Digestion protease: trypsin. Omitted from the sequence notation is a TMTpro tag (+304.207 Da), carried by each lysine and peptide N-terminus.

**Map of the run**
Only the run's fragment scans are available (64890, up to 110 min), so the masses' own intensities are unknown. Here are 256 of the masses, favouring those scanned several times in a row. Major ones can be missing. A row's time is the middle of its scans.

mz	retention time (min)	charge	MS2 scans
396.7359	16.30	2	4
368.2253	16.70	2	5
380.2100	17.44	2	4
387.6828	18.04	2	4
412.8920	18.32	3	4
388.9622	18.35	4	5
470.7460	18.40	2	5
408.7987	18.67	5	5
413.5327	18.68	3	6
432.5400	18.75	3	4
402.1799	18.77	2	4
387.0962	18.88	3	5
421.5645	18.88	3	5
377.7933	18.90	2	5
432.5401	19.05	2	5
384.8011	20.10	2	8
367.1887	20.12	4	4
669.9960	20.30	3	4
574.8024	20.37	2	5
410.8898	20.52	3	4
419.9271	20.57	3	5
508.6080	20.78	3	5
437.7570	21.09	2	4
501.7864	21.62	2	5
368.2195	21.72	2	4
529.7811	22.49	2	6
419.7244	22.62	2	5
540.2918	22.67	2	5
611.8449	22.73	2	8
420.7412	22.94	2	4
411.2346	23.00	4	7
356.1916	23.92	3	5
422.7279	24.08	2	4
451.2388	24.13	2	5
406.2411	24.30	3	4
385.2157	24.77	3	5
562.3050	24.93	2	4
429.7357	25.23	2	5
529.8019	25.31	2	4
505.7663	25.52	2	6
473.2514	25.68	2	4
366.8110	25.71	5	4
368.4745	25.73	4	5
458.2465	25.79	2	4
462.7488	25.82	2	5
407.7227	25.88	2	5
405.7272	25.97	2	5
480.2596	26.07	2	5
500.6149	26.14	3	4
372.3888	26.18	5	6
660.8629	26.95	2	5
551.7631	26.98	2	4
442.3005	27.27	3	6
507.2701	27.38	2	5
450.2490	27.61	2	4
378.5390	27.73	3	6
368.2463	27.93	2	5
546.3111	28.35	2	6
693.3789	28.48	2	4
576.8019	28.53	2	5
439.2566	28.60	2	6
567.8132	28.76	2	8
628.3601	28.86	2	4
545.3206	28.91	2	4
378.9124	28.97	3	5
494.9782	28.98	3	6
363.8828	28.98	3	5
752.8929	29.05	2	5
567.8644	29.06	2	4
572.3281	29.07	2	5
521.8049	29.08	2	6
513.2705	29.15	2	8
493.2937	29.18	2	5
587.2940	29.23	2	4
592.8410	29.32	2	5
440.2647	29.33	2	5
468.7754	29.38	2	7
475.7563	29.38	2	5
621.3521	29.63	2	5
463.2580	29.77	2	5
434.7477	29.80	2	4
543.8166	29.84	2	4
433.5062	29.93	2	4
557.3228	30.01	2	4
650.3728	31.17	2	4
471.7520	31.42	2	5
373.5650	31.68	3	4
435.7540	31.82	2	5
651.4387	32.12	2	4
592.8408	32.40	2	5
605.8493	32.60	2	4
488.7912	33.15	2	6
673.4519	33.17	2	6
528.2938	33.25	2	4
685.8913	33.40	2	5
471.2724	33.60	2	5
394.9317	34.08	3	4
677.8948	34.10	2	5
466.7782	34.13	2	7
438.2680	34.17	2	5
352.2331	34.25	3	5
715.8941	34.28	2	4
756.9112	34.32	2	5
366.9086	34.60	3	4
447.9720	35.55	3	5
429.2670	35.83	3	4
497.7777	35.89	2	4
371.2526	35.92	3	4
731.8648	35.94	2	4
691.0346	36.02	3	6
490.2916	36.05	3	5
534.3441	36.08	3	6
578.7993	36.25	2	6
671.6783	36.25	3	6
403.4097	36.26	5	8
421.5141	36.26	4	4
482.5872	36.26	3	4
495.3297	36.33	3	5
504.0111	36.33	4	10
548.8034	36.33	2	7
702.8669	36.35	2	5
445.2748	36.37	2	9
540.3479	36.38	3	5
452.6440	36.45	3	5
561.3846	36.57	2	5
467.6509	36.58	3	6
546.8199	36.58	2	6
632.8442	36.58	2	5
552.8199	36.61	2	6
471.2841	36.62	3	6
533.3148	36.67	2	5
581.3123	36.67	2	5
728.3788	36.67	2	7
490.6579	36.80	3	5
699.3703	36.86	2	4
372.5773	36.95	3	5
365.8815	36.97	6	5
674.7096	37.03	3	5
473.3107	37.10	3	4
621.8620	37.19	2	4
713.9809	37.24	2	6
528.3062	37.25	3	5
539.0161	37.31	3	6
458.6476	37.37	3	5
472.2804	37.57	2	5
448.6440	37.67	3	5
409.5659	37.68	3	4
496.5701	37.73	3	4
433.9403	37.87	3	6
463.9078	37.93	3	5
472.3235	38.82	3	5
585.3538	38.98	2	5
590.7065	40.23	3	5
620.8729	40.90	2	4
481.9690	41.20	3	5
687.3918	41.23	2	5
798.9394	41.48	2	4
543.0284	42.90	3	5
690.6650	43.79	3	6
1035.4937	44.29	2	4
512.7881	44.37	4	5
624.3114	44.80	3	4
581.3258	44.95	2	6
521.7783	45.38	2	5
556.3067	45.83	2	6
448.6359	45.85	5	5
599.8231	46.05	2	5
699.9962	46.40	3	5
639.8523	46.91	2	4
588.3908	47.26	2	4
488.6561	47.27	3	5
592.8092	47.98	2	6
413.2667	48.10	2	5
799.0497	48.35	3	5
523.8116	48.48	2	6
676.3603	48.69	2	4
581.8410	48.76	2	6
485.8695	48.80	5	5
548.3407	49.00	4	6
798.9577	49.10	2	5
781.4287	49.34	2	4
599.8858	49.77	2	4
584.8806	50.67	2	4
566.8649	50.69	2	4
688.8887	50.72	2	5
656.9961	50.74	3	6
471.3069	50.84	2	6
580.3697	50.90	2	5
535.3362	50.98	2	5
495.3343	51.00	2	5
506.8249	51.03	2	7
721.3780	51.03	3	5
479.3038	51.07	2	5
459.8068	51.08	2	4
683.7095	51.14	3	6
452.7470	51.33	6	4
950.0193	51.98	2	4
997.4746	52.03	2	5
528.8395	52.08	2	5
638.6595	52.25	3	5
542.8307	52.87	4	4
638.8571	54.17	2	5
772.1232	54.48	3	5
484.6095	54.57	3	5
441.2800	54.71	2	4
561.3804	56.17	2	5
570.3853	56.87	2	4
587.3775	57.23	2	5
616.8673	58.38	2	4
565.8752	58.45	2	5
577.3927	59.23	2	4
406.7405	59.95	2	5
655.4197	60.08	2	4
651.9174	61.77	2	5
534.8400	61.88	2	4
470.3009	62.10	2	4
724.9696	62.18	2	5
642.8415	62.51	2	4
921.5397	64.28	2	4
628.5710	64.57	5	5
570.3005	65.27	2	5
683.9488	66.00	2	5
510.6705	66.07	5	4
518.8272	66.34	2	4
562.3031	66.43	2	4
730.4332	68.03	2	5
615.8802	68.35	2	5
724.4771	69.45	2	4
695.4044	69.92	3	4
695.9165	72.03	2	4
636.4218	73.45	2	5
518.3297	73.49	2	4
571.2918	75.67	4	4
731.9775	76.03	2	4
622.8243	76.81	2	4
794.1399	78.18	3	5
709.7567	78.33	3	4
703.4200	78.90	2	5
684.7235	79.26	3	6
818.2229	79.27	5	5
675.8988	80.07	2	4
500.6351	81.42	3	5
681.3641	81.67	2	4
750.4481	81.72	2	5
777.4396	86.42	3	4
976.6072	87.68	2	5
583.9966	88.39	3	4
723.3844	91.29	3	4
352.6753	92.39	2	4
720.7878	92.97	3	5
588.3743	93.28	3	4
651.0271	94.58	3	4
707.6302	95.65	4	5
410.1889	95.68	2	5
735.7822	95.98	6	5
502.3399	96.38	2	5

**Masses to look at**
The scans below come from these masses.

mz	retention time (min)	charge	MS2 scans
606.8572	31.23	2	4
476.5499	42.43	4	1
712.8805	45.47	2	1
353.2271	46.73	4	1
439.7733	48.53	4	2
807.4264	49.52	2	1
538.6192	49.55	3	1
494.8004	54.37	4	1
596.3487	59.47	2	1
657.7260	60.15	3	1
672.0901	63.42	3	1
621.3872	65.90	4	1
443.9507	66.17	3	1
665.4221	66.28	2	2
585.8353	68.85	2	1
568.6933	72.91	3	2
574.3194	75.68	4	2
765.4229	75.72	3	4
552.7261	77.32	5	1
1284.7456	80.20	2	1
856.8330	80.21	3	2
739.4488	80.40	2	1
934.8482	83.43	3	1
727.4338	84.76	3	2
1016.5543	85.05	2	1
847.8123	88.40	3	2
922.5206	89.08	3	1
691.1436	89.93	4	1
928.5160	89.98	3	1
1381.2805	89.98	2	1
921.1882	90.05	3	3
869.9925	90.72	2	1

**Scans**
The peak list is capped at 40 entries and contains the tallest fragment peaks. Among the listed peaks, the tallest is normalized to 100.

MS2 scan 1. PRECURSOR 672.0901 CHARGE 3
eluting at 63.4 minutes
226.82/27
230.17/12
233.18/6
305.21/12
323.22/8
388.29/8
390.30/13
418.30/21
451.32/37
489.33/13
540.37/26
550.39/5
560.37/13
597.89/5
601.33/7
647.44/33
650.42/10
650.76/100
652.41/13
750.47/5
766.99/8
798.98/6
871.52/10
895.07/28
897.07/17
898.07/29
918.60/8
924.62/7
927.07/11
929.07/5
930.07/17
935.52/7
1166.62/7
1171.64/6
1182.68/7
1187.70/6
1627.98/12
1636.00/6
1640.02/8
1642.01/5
Peptide call: IAALM[Oxidation]DKPVK [0.99]
Interpreted peaks: tag ion 305.21 | a1 390.30 | b1 418.30 | y1 451.32 | b2 489.33 | y4(2+) 540.37 | y2 550.39 | b3 560.37 | y5(2+) 597.89 | y3 647.44 | precursor-CH4SO(3+) 650.76 | y9-CH4SO(2+) 766.99 | y9(2+) 798.98 | b6-CH4SO 871.52 | b6 935.52

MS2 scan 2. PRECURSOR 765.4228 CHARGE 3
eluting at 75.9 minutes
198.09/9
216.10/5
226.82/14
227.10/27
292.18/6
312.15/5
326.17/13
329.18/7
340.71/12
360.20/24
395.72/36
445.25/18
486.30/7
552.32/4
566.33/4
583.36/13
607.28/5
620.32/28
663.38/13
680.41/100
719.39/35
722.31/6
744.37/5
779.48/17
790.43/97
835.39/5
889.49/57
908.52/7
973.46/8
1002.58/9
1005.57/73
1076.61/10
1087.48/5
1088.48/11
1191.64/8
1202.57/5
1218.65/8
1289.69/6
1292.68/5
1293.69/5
Peptide call: GEEVAVLTDAPEVPPPITR [0.99]
Interpreted peaks: int PE 227.10 | y5(2+) 292.18 | int PEV 326.17 | y6(2+) 340.71 | y4 486.30 | y5-NH3 566.33 | y5 583.36 | b3 620.32 | y6-NH3 663.38 | y6 680.41 | b4 719.39 | y7 779.48 | b5 790.43 | b6 889.49 | y8 908.52 | b7 1002.58 | y9 1005.57 | y10 1076.61 | y11 1191.64 | b9 1218.65 | b10 1289.69 | y12 1292.68 | y12 13C 1293.69

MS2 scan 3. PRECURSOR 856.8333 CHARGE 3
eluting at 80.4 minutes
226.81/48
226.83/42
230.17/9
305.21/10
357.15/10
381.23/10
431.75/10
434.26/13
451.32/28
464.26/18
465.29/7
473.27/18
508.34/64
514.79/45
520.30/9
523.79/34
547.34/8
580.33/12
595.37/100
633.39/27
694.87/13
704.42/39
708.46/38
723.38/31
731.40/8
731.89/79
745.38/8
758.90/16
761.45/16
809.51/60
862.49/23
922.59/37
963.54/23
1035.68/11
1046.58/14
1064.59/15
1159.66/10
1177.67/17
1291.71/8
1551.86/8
Peptide call: GGTLAGTTTLNNGAILTLSGK [0.99]
Interpreted peaks: tag ion 305.21 | int NNGA 357.15 | y1 451.32 | y2 508.34 | b3 520.30 | y3 595.37 | b4 633.39 | b5 704.42 | y4 708.46 | b6 761.45 | y5 809.51 | b7 862.49 | y6 922.59 | b8 963.54 | y7 1035.68 | b9-H2O 1046.58 | b9 1064.59 | b10-H2O 1159.66 | b10 1177.67 | b11 1291.71

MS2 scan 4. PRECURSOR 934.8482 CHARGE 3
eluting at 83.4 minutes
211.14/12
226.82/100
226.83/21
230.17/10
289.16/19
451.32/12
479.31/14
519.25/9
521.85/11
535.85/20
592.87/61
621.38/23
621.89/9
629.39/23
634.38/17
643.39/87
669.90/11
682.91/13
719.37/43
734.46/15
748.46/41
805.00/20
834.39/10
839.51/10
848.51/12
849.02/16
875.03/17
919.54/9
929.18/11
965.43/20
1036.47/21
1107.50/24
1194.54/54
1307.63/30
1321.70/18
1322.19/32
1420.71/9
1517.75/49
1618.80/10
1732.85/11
Peptide call: GKYLNTPIISAAMDTVTENR [0.99]
Interpreted peaks: int PI 211.14 | y2 289.16 | b3(2+) 479.31 | y4 519.25 | b4(2+) 535.85 | b5(2+) 592.87 | b6-H2O(2+) 634.38 | b6(2+) 643.39 | b7-H2O(2+) 682.91 | y6 719.37 | b8(2+) 748.46 | b9(2+) 805.00 | y7 834.39 | b10-H2O(2+) 839.51 | b10(2+) 848.51 | b10(2+) 13C 849.02 | b11-H2O(2+) 875.03 | b12(2+) 919.54 | precursor-NH3(3+) 929.18 | y8 965.43 | y9 1036.47 | y10 1107.50 | y11 1194.54 | y12 1307.63 | y13 1420.71 | y14 1517.75 | y15 1618.80 | y16 1732.85

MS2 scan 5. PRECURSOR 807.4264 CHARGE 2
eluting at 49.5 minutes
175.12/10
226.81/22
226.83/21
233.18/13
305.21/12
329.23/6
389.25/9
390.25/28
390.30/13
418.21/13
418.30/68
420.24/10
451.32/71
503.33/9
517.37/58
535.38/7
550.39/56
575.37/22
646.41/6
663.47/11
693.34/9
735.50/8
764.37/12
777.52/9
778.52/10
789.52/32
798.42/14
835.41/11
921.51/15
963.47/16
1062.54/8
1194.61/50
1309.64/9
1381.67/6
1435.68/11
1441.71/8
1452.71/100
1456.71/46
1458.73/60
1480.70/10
Peptide call: DGSEAAQVYITR [0.99]
Interpreted peaks: y1 175.12 | tag ion 305.21 | y3 389.25 | b1 420.24 | b4 693.34 | b5 764.37 | precursor-H2O(2+) 798.42 | b6 835.41 | y8 921.51 | b7 963.47 | b8 1062.54 | y11 1194.61

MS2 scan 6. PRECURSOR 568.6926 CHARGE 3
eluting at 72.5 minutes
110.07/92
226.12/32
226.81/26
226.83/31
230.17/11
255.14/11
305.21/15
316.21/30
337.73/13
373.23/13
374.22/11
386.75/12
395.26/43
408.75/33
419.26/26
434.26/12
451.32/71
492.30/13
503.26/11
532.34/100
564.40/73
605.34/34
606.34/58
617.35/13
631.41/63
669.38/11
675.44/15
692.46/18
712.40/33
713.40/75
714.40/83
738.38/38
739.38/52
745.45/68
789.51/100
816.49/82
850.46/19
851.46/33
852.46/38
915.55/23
Peptide call: NLVNAVPQLK [0.99]
Interpreted peaks: int PQ 226.12 | tag ion 305.21 | y4-NH3(2+) 386.75 | y4(2+) 395.26 | b1 419.26 | y1 451.32 | b2 532.34 | y2 564.40 | b3 631.41 | y3-NH3 675.44 | y3 692.46 | b4 745.45 | y4 789.51 | b5 816.49 | b6 915.55

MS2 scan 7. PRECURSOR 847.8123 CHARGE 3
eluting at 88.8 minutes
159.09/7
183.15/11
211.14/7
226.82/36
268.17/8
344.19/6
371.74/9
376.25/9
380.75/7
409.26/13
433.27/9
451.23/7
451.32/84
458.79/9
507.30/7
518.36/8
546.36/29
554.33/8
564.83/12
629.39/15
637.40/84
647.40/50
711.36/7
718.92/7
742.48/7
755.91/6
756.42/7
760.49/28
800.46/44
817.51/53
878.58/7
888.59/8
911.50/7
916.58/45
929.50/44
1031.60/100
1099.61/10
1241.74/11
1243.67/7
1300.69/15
Peptide call: AGLTLGVDPLGGSGIEYWK [0.99]
Interpreted peaks: W immonium 159.09 | int PL-CO 183.15 | int PL 211.14 | int PLG 268.17 | b1 376.25 | b2 433.27 | y1 451.32 | a3 518.36 | b3 546.36 | b4-H2O 629.39 | y2 637.40 | b4 647.40 | b5-H2O 742.48 | y11(2+) 755.91 | y11(2+) 13C 756.42 | b5 760.49 | y3 800.46 | b6 817.51 | a7 888.59 | y4-H2O 911.50 | b7 916.58 | y4 929.50 | b8 1031.60 | y6 1099.61 | b10 1241.74 | y8 1243.67 | y9 1300.69

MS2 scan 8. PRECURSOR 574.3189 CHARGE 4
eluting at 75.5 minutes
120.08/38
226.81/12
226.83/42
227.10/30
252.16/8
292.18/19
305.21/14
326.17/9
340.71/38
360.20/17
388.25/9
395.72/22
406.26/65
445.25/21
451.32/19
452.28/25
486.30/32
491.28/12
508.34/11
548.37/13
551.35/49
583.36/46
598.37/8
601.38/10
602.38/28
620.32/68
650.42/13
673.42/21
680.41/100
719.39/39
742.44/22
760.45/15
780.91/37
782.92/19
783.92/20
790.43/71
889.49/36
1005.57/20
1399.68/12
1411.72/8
The same neutral mass as scan 2, at another charge and at about the same time. The peaks in common include that scan's b5, b6, y4, y5, y5(2+), y6, y6(2+) and y9.
Peptide call: GEEVAVLTDAPEVPPPITR [0.99]
Interpreted peaks: int PE 227.10 | y5(2+) 292.18 | tag ion 305.21 | int PEV 326.17 | y6(2+) 340.71 | y4 486.30 | b2 491.28 | y5 583.36 | b3 620.32 | y6 680.41 | b4 719.39 | b5 790.43 | b6 889.49 | y9 1005.57

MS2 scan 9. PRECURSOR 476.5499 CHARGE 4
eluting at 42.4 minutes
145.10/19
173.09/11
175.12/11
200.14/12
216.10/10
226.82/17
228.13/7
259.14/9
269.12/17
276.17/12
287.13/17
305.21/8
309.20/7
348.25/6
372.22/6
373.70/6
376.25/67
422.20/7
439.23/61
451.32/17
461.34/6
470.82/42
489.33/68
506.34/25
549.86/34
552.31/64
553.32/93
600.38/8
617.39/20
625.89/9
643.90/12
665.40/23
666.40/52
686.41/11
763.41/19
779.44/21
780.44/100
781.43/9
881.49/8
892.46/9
Peptide call: AIQSTSAGKK [0.99]
Interpreted peaks: int SAG 216.10 | tag ion 305.21 | a1 348.25 | b1 376.25 | y1 451.32 | a2 461.34 | y3(2+) 470.82 | b2 489.33 | y4(2+) 506.34 | y5(2+) 549.86 | y6(2+) 600.38 | b3 617.39 | y7(2+) 643.90 | b4-H2O 686.41

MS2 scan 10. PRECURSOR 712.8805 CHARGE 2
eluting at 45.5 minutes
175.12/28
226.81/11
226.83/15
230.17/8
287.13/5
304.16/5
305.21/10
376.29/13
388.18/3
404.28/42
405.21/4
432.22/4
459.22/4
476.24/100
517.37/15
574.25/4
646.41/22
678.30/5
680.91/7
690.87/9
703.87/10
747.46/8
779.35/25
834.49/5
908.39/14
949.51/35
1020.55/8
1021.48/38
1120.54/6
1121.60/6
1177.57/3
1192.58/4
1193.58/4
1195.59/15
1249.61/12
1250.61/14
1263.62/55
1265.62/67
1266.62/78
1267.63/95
Peptide call: VLETSDATER [0.99]
Interpreted peaks: y1 175.12 | y2-NH3 287.13 | y2 304.16 | tag ion 305.21 | a1 376.29 | y3-NH3 388.18 | b1 404.28 | y3 405.21 | y4-NH3 459.22 | y4 476.24 | b2 517.37 | y5-NH3 574.25 | b3 646.41 | y6 678.30 | precursor-H2O(2+) 703.87 | b4 747.46 | y7 779.35 | b5 834.49 | y8 908.39 | b6 949.51 | b7 1020.55 | y9 1021.48 | b8 1121.60

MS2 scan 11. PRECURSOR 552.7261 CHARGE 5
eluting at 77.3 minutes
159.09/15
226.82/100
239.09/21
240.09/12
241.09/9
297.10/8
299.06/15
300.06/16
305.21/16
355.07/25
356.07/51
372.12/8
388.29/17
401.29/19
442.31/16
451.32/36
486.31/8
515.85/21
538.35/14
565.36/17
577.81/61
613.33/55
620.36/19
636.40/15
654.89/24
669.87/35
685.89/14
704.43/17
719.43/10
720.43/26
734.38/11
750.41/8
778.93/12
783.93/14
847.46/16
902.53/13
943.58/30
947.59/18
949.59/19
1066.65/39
Peptide call: VGGHRLDDAIIDYFKK [0.98]
Interpreted peaks: tag ion 305.21 | y2(2+) 442.31 | y1 451.32 | y3(2+) 515.85 | b8(2+) 577.81 | b9(2+) 613.33 | y5(2+) 654.89 | b10(2+) 669.87 | b12(2+) 783.93

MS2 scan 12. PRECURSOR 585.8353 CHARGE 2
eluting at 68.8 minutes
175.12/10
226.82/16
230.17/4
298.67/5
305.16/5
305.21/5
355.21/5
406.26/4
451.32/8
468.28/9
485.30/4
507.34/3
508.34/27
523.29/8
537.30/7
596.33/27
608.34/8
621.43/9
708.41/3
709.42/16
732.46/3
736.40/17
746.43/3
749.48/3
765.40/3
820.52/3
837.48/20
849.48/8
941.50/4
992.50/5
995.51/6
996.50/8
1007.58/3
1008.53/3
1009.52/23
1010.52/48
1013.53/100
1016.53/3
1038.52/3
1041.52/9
Peptide call: TMAQLFR [0.90]
Interpreted peaks: y1 175.12 | y2-NH3 305.16 | tag ion 305.21 | b1 406.26 | b2 537.30 | b3 608.34 | b4 736.40 | y6 765.40 | b5 849.48
Another precursor seems to contribute: YQLQVAQLGK [z=3] - y1 451.32 | y2 508.34 | b2 596.33 | y3 621.43 | b3 709.42 | y4 749.48 | y5 820.52 | b4 837.48 | b6 1007.58

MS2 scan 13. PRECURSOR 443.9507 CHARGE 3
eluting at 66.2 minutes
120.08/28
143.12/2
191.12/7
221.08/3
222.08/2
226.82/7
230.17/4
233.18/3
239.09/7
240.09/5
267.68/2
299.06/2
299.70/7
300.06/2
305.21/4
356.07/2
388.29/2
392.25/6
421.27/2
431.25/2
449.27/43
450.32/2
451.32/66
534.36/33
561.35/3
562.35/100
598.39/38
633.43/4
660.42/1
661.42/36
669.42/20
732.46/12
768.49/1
Peptide call: SGIVAFK [0.99]
Interpreted peaks: F immonium 120.08 | y2(2+) 299.70 | tag ion 305.21 | b1 392.25 | a2 421.27 | b2-H2O 431.25 | b2 449.27 | y1 451.32 | a3 534.36 | b3 562.35 | y2 598.39 | a4 633.43 | b4 661.42 | y3 669.42 | b5 732.46 | y4 768.49

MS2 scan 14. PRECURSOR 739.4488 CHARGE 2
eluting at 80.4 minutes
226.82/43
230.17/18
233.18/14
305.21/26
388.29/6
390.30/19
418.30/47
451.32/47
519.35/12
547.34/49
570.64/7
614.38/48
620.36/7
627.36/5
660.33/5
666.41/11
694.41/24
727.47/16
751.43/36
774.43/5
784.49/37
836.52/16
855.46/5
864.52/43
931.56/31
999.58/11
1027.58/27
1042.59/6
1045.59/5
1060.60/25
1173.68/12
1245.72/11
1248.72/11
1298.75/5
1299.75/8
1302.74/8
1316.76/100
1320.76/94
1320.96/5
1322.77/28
Peptide call: LEFGLYK [0.99]
Interpreted peaks: tag ion 305.21 | a1 390.30 | b1 418.30 | y1 451.32 | a2 519.35 | b2 547.34 | y2 614.38 | a3 666.41 | b3 694.41 | y3 727.47 | b4 751.43 | y4 784.49 | a5 836.52 | b5 864.52 | y5 931.56 | a6 999.58 | b6 1027.58 | y6-H2O 1042.59 | y6 1060.60

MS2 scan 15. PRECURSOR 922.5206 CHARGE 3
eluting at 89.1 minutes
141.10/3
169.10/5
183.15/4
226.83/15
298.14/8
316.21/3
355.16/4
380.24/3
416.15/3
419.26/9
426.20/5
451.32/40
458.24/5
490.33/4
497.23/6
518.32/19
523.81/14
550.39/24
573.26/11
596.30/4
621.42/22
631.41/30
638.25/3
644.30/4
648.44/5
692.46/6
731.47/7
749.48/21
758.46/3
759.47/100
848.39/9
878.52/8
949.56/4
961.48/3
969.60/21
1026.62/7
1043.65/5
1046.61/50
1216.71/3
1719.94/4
Peptide call: NVLQPIGW[Trp->Kynurenin]DAFGLPAEGAAVK [0.85] or anything else [0.15]
Interpreted peaks: int PA-CO 141.10 | int PA 169.10 | int PAE 298.14 | int PAEG 355.16 | b1 419.26 | int PAEGA 426.20 | y1 451.32 | int PIGW[Trp->Kynurenin] 458.24 | a2 490.33 | int PAEGAA 497.23 | b2 518.32 | y8(2+) 523.81 | y2 550.39 | int PIGW[Trp->Kynurenin]D 573.26 | y3 621.42 | b3 631.41 | int PIGW[Trp->Kynurenin]DA 644.30 | y4 692.46 | a4 731.47 | y5 749.48 | b4 759.47 | y6 878.52 | y7 949.56 | b6 969.60 | b7 1026.62 | y8 1046.61 | b13 1719.94

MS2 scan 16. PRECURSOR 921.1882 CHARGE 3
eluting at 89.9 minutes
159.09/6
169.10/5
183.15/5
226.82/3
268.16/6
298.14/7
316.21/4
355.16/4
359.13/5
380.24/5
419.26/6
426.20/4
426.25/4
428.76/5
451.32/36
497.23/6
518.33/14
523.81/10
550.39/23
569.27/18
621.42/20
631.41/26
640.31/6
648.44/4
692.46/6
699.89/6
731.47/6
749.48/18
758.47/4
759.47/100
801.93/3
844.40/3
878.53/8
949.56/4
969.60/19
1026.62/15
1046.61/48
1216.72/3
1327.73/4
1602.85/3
Compared with scan 15, the neutral mass is about 4.00 Da lighter. Shared peaks include that scan's y2, y3, y4, y5, y6, y7, y8 and y8(2+).
Peptide call: NVLQPIGWDAFGLPAEGAAVK [0.99]
Interpreted peaks: W immonium 159.09 | int PA 169.10 | int PIG 268.16 | int PAE 298.14 | int PAEG 355.16 | int GWD 359.13 | b1 419.26 | int PAEGA 426.20 | y1 451.32 | int PAEGAA 497.23 | b2 518.33 | y8(2+) 523.81 | y2 550.39 | int PIGWD 569.27 | y3 621.42 | b3 631.41 | int PIGWDA 640.31 | y4 692.46 | a4 731.47 | y5 749.48 | b4 759.47 | y6 878.53 | y7 949.56 | b6 969.60 | b7 1026.62 | y8 1046.61 | y10 1216.72 | b9 1327.73 | b12 1602.85

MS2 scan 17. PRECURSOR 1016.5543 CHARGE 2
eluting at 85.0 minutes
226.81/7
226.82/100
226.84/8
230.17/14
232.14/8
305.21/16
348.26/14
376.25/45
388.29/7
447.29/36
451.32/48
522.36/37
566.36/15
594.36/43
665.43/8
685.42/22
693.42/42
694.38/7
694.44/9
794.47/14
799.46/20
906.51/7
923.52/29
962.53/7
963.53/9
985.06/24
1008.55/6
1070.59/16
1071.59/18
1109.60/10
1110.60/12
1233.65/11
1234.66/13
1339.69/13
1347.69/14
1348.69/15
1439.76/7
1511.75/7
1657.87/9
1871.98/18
Peptide call: AAFVTEFYNYAK [0.99]
Interpreted peaks: tag ion 305.21 | a1 348.26 | b1 376.25 | b2 447.29 | y1 451.32 | y2 522.36 | a3 566.36 | b3 594.36 | a4 665.43 | y3 685.42 | b4 693.42 | b5 794.47 | y4 799.46 | b6 923.52 | y5 962.53 | b7 1070.59 | b7 13C 1071.59 | y6 1109.60 | y6 13C 1110.60 | b8 1233.65 | b8 13C 1234.66 | y8 1339.69 | b9 1347.69 | b9 13C 1348.69

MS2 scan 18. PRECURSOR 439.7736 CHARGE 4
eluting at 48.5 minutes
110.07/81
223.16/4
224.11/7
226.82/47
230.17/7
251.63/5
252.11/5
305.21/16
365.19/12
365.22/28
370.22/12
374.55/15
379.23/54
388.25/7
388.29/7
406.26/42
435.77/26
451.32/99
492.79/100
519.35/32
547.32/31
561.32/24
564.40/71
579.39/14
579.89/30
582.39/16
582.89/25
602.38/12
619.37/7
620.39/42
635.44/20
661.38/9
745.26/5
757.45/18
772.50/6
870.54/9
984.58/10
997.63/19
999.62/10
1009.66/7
Peptide call: TLTHINHALK [0.99]
Interpreted peaks: H immonium 110.07 | int NH-CO 224.11 | int NH 252.11 | tag ion 305.21 | int HIN 365.19 | b4-H2O(2+) 370.22 | b7(3+) 374.55 | b4(2+) 379.23 | b1 406.26 | b5(2+) 435.77 | y1 451.32 | b6(2+) 492.79 | b2 519.35 | b7(2+) 561.32 | y2 564.40 | b3-H2O 602.38 | y8(2+) 619.37 | b3 620.39 | y3 635.44 | b4 757.45 | y4 772.50 | b5 870.54 | b6 984.58 | y6 999.62

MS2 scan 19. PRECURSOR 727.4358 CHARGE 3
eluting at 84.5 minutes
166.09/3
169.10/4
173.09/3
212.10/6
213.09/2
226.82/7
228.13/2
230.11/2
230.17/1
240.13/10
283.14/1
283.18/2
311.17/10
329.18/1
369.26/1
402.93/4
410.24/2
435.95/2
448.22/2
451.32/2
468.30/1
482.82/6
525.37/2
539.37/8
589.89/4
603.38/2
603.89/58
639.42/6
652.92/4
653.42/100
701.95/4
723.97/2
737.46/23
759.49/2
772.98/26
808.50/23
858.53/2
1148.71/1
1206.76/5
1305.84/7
Peptide call: KLNIEVPAAAVQTAF [0.99]
Interpreted peaks: y1 166.09 | int PA 169.10 | int TA 173.09 | int QT-H2O 212.10 | int LN 228.13 | int QT 230.11 | int PAA 240.13 | int PAAA 311.17 | int VQT 329.18 | b1(2+) 369.26 | int PAAAV 410.24 | y4-H2O 448.22 | b3(2+) 482.82 | b4(2+) 539.37 | b5(2+) 603.89 | b6(2+) 653.42 | b7(2+) 701.95 | b8(2+) 737.46 | b9(2+) 772.98 | b10(2+) 808.50 | b5 1206.76 | b6 1305.84

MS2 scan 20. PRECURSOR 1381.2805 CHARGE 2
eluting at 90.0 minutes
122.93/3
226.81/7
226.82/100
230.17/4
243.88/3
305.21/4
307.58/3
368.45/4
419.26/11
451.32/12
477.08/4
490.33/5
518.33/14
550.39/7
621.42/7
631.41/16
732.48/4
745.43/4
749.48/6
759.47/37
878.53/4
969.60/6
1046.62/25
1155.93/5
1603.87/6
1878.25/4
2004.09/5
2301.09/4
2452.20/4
The same neutral mass as scan 16, in a different charge state and at about the same time. Shared peaks include scan 16's b4, b6, y1, y2, y3, y5, y6 and y8.
Peptide call: NVLQPIGWDAFGLPAEGAAVK [0.99]
Interpreted peaks: tag ion 305.21 | b1 419.26 | y1 451.32 | a2 490.33 | b2 518.33 | y2 550.39 | y3 621.42 | b3 631.41 | y5 749.48 | b4 759.47 | y6 878.53 | b6 969.60 | y8 1046.62

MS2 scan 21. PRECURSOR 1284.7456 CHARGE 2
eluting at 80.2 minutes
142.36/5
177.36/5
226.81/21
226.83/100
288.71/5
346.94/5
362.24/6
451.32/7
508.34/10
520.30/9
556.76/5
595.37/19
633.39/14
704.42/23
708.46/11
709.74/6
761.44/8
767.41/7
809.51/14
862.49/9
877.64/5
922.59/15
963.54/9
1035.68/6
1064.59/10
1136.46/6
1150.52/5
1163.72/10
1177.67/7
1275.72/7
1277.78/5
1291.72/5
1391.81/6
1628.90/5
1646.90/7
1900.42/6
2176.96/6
Same neutral mass as scan 3, at another charge and at about the same time. Recurring here: scan 3's b11, y1, y2, y3, y4, y5, y6 and y7.
Peptide call: GGTLAGTTTLNNGAILTLSGK [0.99]
Interpreted peaks: b1 362.24 | y1 451.32 | y2 508.34 | b3 520.30 | y3 595.37 | b4 633.39 | b5 704.42 | y4 708.46 | b6 761.44 | y5 809.51 | b7 862.49 | y6 922.59 | b8 963.54 | y7 1035.68 | b9 1064.59 | y9 1163.72 | b10 1177.67 | precursor-H2O(2+) 1275.72 | y10 1277.78 | b11 1291.72 | y11 1391.81 | b15-H2O 1628.90 | b15 1646.90

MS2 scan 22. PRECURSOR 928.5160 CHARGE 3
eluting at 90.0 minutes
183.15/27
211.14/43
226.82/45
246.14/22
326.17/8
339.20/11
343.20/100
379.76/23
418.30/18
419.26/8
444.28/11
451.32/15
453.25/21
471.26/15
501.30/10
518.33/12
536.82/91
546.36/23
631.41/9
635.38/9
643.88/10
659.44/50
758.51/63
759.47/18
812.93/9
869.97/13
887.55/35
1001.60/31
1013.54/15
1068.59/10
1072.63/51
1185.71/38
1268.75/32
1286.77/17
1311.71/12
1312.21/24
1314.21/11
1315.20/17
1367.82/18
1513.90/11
Peptide call: NVLQPIGWDAFGLPAEGAAVK, carrying a sodium ion in place of a proton (+21.982 Da) at an undetermined site [0.40] or anything else [0.60]
Interpreted peaks: b1 419.26 | y1 451.32 | b2-NH3 501.30 | b2 518.33 | b3 631.41 | b4 759.47

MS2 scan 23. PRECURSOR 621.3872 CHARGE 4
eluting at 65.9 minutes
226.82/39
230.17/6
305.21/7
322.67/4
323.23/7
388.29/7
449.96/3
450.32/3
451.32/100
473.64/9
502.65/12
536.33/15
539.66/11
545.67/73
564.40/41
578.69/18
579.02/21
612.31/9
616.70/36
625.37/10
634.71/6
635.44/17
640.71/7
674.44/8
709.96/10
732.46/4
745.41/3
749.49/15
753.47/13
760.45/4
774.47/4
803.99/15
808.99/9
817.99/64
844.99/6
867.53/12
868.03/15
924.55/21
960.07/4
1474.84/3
Peptide call: RKVNQLASEVNALK [0.99]
Interpreted peaks: tag ion 305.21 | b6(3+) 449.96 | y1 451.32 | b7(3+) 473.64 | b8(3+) 502.65 | b9(3+) 545.67 | y2 564.40 | b10(3+) 578.69 | b10(3+) 13C 579.02 | b11(3+) 616.70 | y3 635.44 | b6(2+) 674.44 | b7(2+) 709.96 | y4-NH3 732.46 | y4 749.49 | b8(2+) 753.47 | b9-H2O(2+) 808.99 | b9(2+) 817.99 | b10(2+) 867.53 | b10(2+) 13C 868.03 | b11(2+) 924.55 | b12(2+) 960.07

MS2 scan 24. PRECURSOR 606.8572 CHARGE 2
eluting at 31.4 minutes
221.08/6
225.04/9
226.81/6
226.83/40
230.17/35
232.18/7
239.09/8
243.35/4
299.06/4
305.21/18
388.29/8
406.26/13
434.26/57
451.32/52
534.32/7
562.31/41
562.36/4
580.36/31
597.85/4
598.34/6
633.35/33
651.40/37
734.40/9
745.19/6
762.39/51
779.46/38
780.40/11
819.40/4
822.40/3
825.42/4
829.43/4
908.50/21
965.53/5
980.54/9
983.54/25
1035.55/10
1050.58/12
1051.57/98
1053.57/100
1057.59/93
Peptide call: unknown

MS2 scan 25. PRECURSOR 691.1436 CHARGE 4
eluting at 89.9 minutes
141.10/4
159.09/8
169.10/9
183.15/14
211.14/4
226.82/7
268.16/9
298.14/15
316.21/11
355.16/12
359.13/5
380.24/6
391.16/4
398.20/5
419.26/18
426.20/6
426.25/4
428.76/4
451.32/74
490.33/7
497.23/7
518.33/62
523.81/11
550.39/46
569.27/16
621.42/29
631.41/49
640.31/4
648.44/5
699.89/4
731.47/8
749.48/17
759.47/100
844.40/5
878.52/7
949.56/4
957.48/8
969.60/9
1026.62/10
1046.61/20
Same neutral mass as scan 20, at another charge and at about the same time. Recurring here: that scan's b4, b6, y1, y2, y3, y5, y6 and y8.
Peptide call: NVLQPIGWDAFGLPAEGAAVK [0.99]
Interpreted peaks: int PA-CO 141.10 | W immonium 159.09 | int PA 169.10 | int PI-CO 183.15 | int PI 211.14 | int PIG 268.16 | int PAE 298.14 | int PAEG 355.16 | int GWD 359.13 | int DAFG 391.16 | b1 419.26 | int PAEGA 426.20 | y1 451.32 | a2 490.33 | int PAEGAA 497.23 | b2 518.33 | y8(2+) 523.81 | y2 550.39 | int PIGWD 569.27 | y3 621.42 | b3 631.41 | int PIGWDA 640.31 | a4 731.47 | y5 749.48 | b4 759.47 | y6 878.52 | y7 949.56 | b6 969.60 | b7 1026.62 | y8 1046.61

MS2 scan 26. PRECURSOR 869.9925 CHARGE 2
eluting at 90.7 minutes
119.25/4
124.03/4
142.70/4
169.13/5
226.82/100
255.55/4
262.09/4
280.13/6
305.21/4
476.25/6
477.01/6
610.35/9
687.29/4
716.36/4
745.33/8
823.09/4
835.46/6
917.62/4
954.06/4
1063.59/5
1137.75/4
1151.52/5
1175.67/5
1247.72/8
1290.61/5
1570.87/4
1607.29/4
Peptide call: no peptide assigned

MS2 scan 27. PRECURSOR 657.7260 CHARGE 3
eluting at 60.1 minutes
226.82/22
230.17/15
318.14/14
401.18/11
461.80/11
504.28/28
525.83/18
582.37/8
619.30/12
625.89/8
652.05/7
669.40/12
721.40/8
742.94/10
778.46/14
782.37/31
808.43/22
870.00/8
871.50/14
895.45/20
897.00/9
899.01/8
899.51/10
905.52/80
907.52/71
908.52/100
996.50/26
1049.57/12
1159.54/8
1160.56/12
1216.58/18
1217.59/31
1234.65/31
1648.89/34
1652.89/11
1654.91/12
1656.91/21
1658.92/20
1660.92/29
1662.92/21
Peptide call: KGQQLSSFAQLR [0.99]
Interpreted peaks: b3(2+) 461.80 | b4(2+) 525.83 | b5(2+) 582.37 | b6(2+) 625.89 | precursor-NH3(3+) 652.05 | b7(2+) 669.40 | y6 721.40 | b8(2+) 742.94 | b9(2+) 778.46 | y7 808.43 | y9 1049.57 | y11 1234.65

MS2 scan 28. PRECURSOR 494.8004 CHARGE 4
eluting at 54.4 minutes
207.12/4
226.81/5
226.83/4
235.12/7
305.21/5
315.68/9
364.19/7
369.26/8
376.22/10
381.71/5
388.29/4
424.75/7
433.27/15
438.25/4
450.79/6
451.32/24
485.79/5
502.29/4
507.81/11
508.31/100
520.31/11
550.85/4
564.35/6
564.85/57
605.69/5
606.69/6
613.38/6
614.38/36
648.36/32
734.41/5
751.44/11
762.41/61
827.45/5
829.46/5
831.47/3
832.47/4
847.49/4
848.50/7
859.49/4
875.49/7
Peptide call: KYDLPHYK [0.99]
Interpreted peaks: int PH-CO 207.12 | int PH 235.12 | tag ion 305.21 | b1(2+) 369.26 | y3(2+) 376.22 | y4(2+) 424.75 | b2(2+) 450.79 | y1 451.32 | b3(2+) 508.31 | b4(2+) 564.85 | b5(2+) 613.38 | y2 614.38 | y3-NH3 734.41 | y3 751.44 | y4-NH3 831.47 | y4-NH3 13C 832.47 | y4 848.50

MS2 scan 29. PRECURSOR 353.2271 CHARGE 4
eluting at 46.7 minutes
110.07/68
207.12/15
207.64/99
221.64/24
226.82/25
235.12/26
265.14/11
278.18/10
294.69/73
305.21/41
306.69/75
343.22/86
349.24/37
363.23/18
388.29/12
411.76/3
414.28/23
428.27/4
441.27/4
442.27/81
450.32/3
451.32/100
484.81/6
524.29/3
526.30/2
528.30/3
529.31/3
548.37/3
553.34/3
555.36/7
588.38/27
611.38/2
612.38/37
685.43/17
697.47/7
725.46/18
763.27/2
Peptide call: HLGIPHK [0.99]
Interpreted peaks: H immonium 110.07 | int PH-CO 207.12 | b1(2+) 221.64 | int PH 235.12 | b2(2+) 278.18 | y2(2+) 294.69 | tag ion 305.21 | b3(2+) 306.69 | y3(2+) 343.22 | b4(2+) 363.23 | b5(2+) 411.76 | a1 414.28 | y5(2+) 428.27 | b1 442.27 | y1 451.32 | y6(2+) 484.81 | b2 555.36 | y2 588.38 | b3 612.38 | y3 685.43 | a4 697.47 | b4 725.46

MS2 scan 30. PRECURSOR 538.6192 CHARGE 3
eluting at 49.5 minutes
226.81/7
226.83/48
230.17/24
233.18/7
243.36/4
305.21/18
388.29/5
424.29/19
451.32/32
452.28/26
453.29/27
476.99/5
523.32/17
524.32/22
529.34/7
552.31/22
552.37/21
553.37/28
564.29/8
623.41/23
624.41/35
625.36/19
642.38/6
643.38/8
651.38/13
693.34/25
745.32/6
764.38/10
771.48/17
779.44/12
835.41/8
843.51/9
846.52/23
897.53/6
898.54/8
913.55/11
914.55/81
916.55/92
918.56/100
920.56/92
The same neutral mass as scan 5, in a different charge state and at about the same time. The peaks in common include that scan's b4, b5 and b6.
Peptide call: DGSEAAQVYITR [0.90]
Interpreted peaks: tag ion 305.21 | y4 552.31 | b3 564.29 | y5 651.38 | b4 693.34 | b5 764.38 | y6 779.44 | b6 835.41

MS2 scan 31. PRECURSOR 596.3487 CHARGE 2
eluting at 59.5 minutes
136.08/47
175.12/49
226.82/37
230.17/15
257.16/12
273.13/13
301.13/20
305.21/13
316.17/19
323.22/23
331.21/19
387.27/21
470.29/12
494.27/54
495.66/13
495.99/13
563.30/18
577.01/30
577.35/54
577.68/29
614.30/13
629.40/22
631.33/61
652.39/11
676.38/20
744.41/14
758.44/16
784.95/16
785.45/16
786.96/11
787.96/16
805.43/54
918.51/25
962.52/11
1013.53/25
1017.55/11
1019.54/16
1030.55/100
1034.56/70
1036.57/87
Peptide call: EELELVR [0.99]
Interpreted peaks: y1 175.12 | y2-NH3 257.16 | tag ion 305.21 | y3 387.27 | b2 563.30 | y5 629.40 | b3 676.38 | y6 758.44 | b4 805.43 | b5 918.51

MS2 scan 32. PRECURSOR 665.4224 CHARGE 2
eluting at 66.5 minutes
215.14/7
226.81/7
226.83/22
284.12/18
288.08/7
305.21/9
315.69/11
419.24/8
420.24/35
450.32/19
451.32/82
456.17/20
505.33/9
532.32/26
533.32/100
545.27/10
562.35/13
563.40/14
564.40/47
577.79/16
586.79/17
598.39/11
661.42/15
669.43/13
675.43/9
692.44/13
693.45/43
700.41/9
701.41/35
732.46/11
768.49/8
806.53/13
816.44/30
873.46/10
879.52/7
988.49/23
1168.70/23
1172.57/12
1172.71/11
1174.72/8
Same neutral mass as scan 13, at another charge and at about the same time. Shared peaks include scan 13's b3, b4, b5, y1, y2, y3 and y4.
Peptide call: SGIVAFK [0.95]
Interpreted peaks: tag ion 305.21 | y1 451.32 | b3 562.35 | y2 598.39 | b4 661.42 | y3 669.43 | b5 732.46 | y4 768.49 | b6 879.52
Another precursor seems to contribute: DIPADGDTTIEIK [z=3] - b2 533.32 | y2 564.40 | y3 693.45 | b4 701.41 | y4 806.53 | b5 816.44 | b6 873.46 | b7 988.49

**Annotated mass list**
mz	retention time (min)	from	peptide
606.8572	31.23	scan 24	unlabelled
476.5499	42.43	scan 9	AIQSTSAGKK
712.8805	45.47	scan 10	VLETSDATER
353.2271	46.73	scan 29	HLGIPHK
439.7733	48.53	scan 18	TLTHINHALK
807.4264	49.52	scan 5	DGSEAAQVYITR
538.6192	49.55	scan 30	DGSEAAQVYITR
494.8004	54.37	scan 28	KYDLPHYK
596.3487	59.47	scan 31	EELELVR
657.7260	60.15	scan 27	KGQQLSSFAQLR
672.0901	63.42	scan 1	IAALM[Oxidation]DKPVK
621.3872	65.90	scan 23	RKVNQLASEVNALK
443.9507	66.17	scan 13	SGIVAFK
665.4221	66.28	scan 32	SGIVAFK
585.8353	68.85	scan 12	TMAQLFR
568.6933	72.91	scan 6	NLVNAVPQLK
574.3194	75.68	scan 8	GEEVAVLTDAPEVPPPITR
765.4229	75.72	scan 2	GEEVAVLTDAPEVPPPITR
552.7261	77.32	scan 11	VGGHRLDDAIIDYFKK
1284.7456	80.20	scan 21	GGTLAGTTTLNNGAILTLSGK
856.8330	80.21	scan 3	GGTLAGTTTLNNGAILTLSGK
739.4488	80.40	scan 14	LEFGLYK
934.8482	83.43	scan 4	GKYLNTPIISAAMDTVTENR
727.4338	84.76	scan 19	KLNIEVPAAAVQTAF
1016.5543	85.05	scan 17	AAFVTEFYNYAK
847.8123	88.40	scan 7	AGLTLGVDPLGGSGIEYWK
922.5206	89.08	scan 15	NVLQPIGW[Trp->Kynurenin]DAFGLPAEGAAVK
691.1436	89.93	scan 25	NVLQPIGWDAFGLPAEGAAVK
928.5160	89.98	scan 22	NVLQPIGWDAFGLPAEGAAVK + a sodium ion in place of a proton (+21.982 Da) (site open) (only a guess)
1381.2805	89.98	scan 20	NVLQPIGWDAFGLPAEGAAVK
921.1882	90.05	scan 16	NVLQPIGWDAFGLPAEGAAVK
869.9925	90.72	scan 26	unlabelled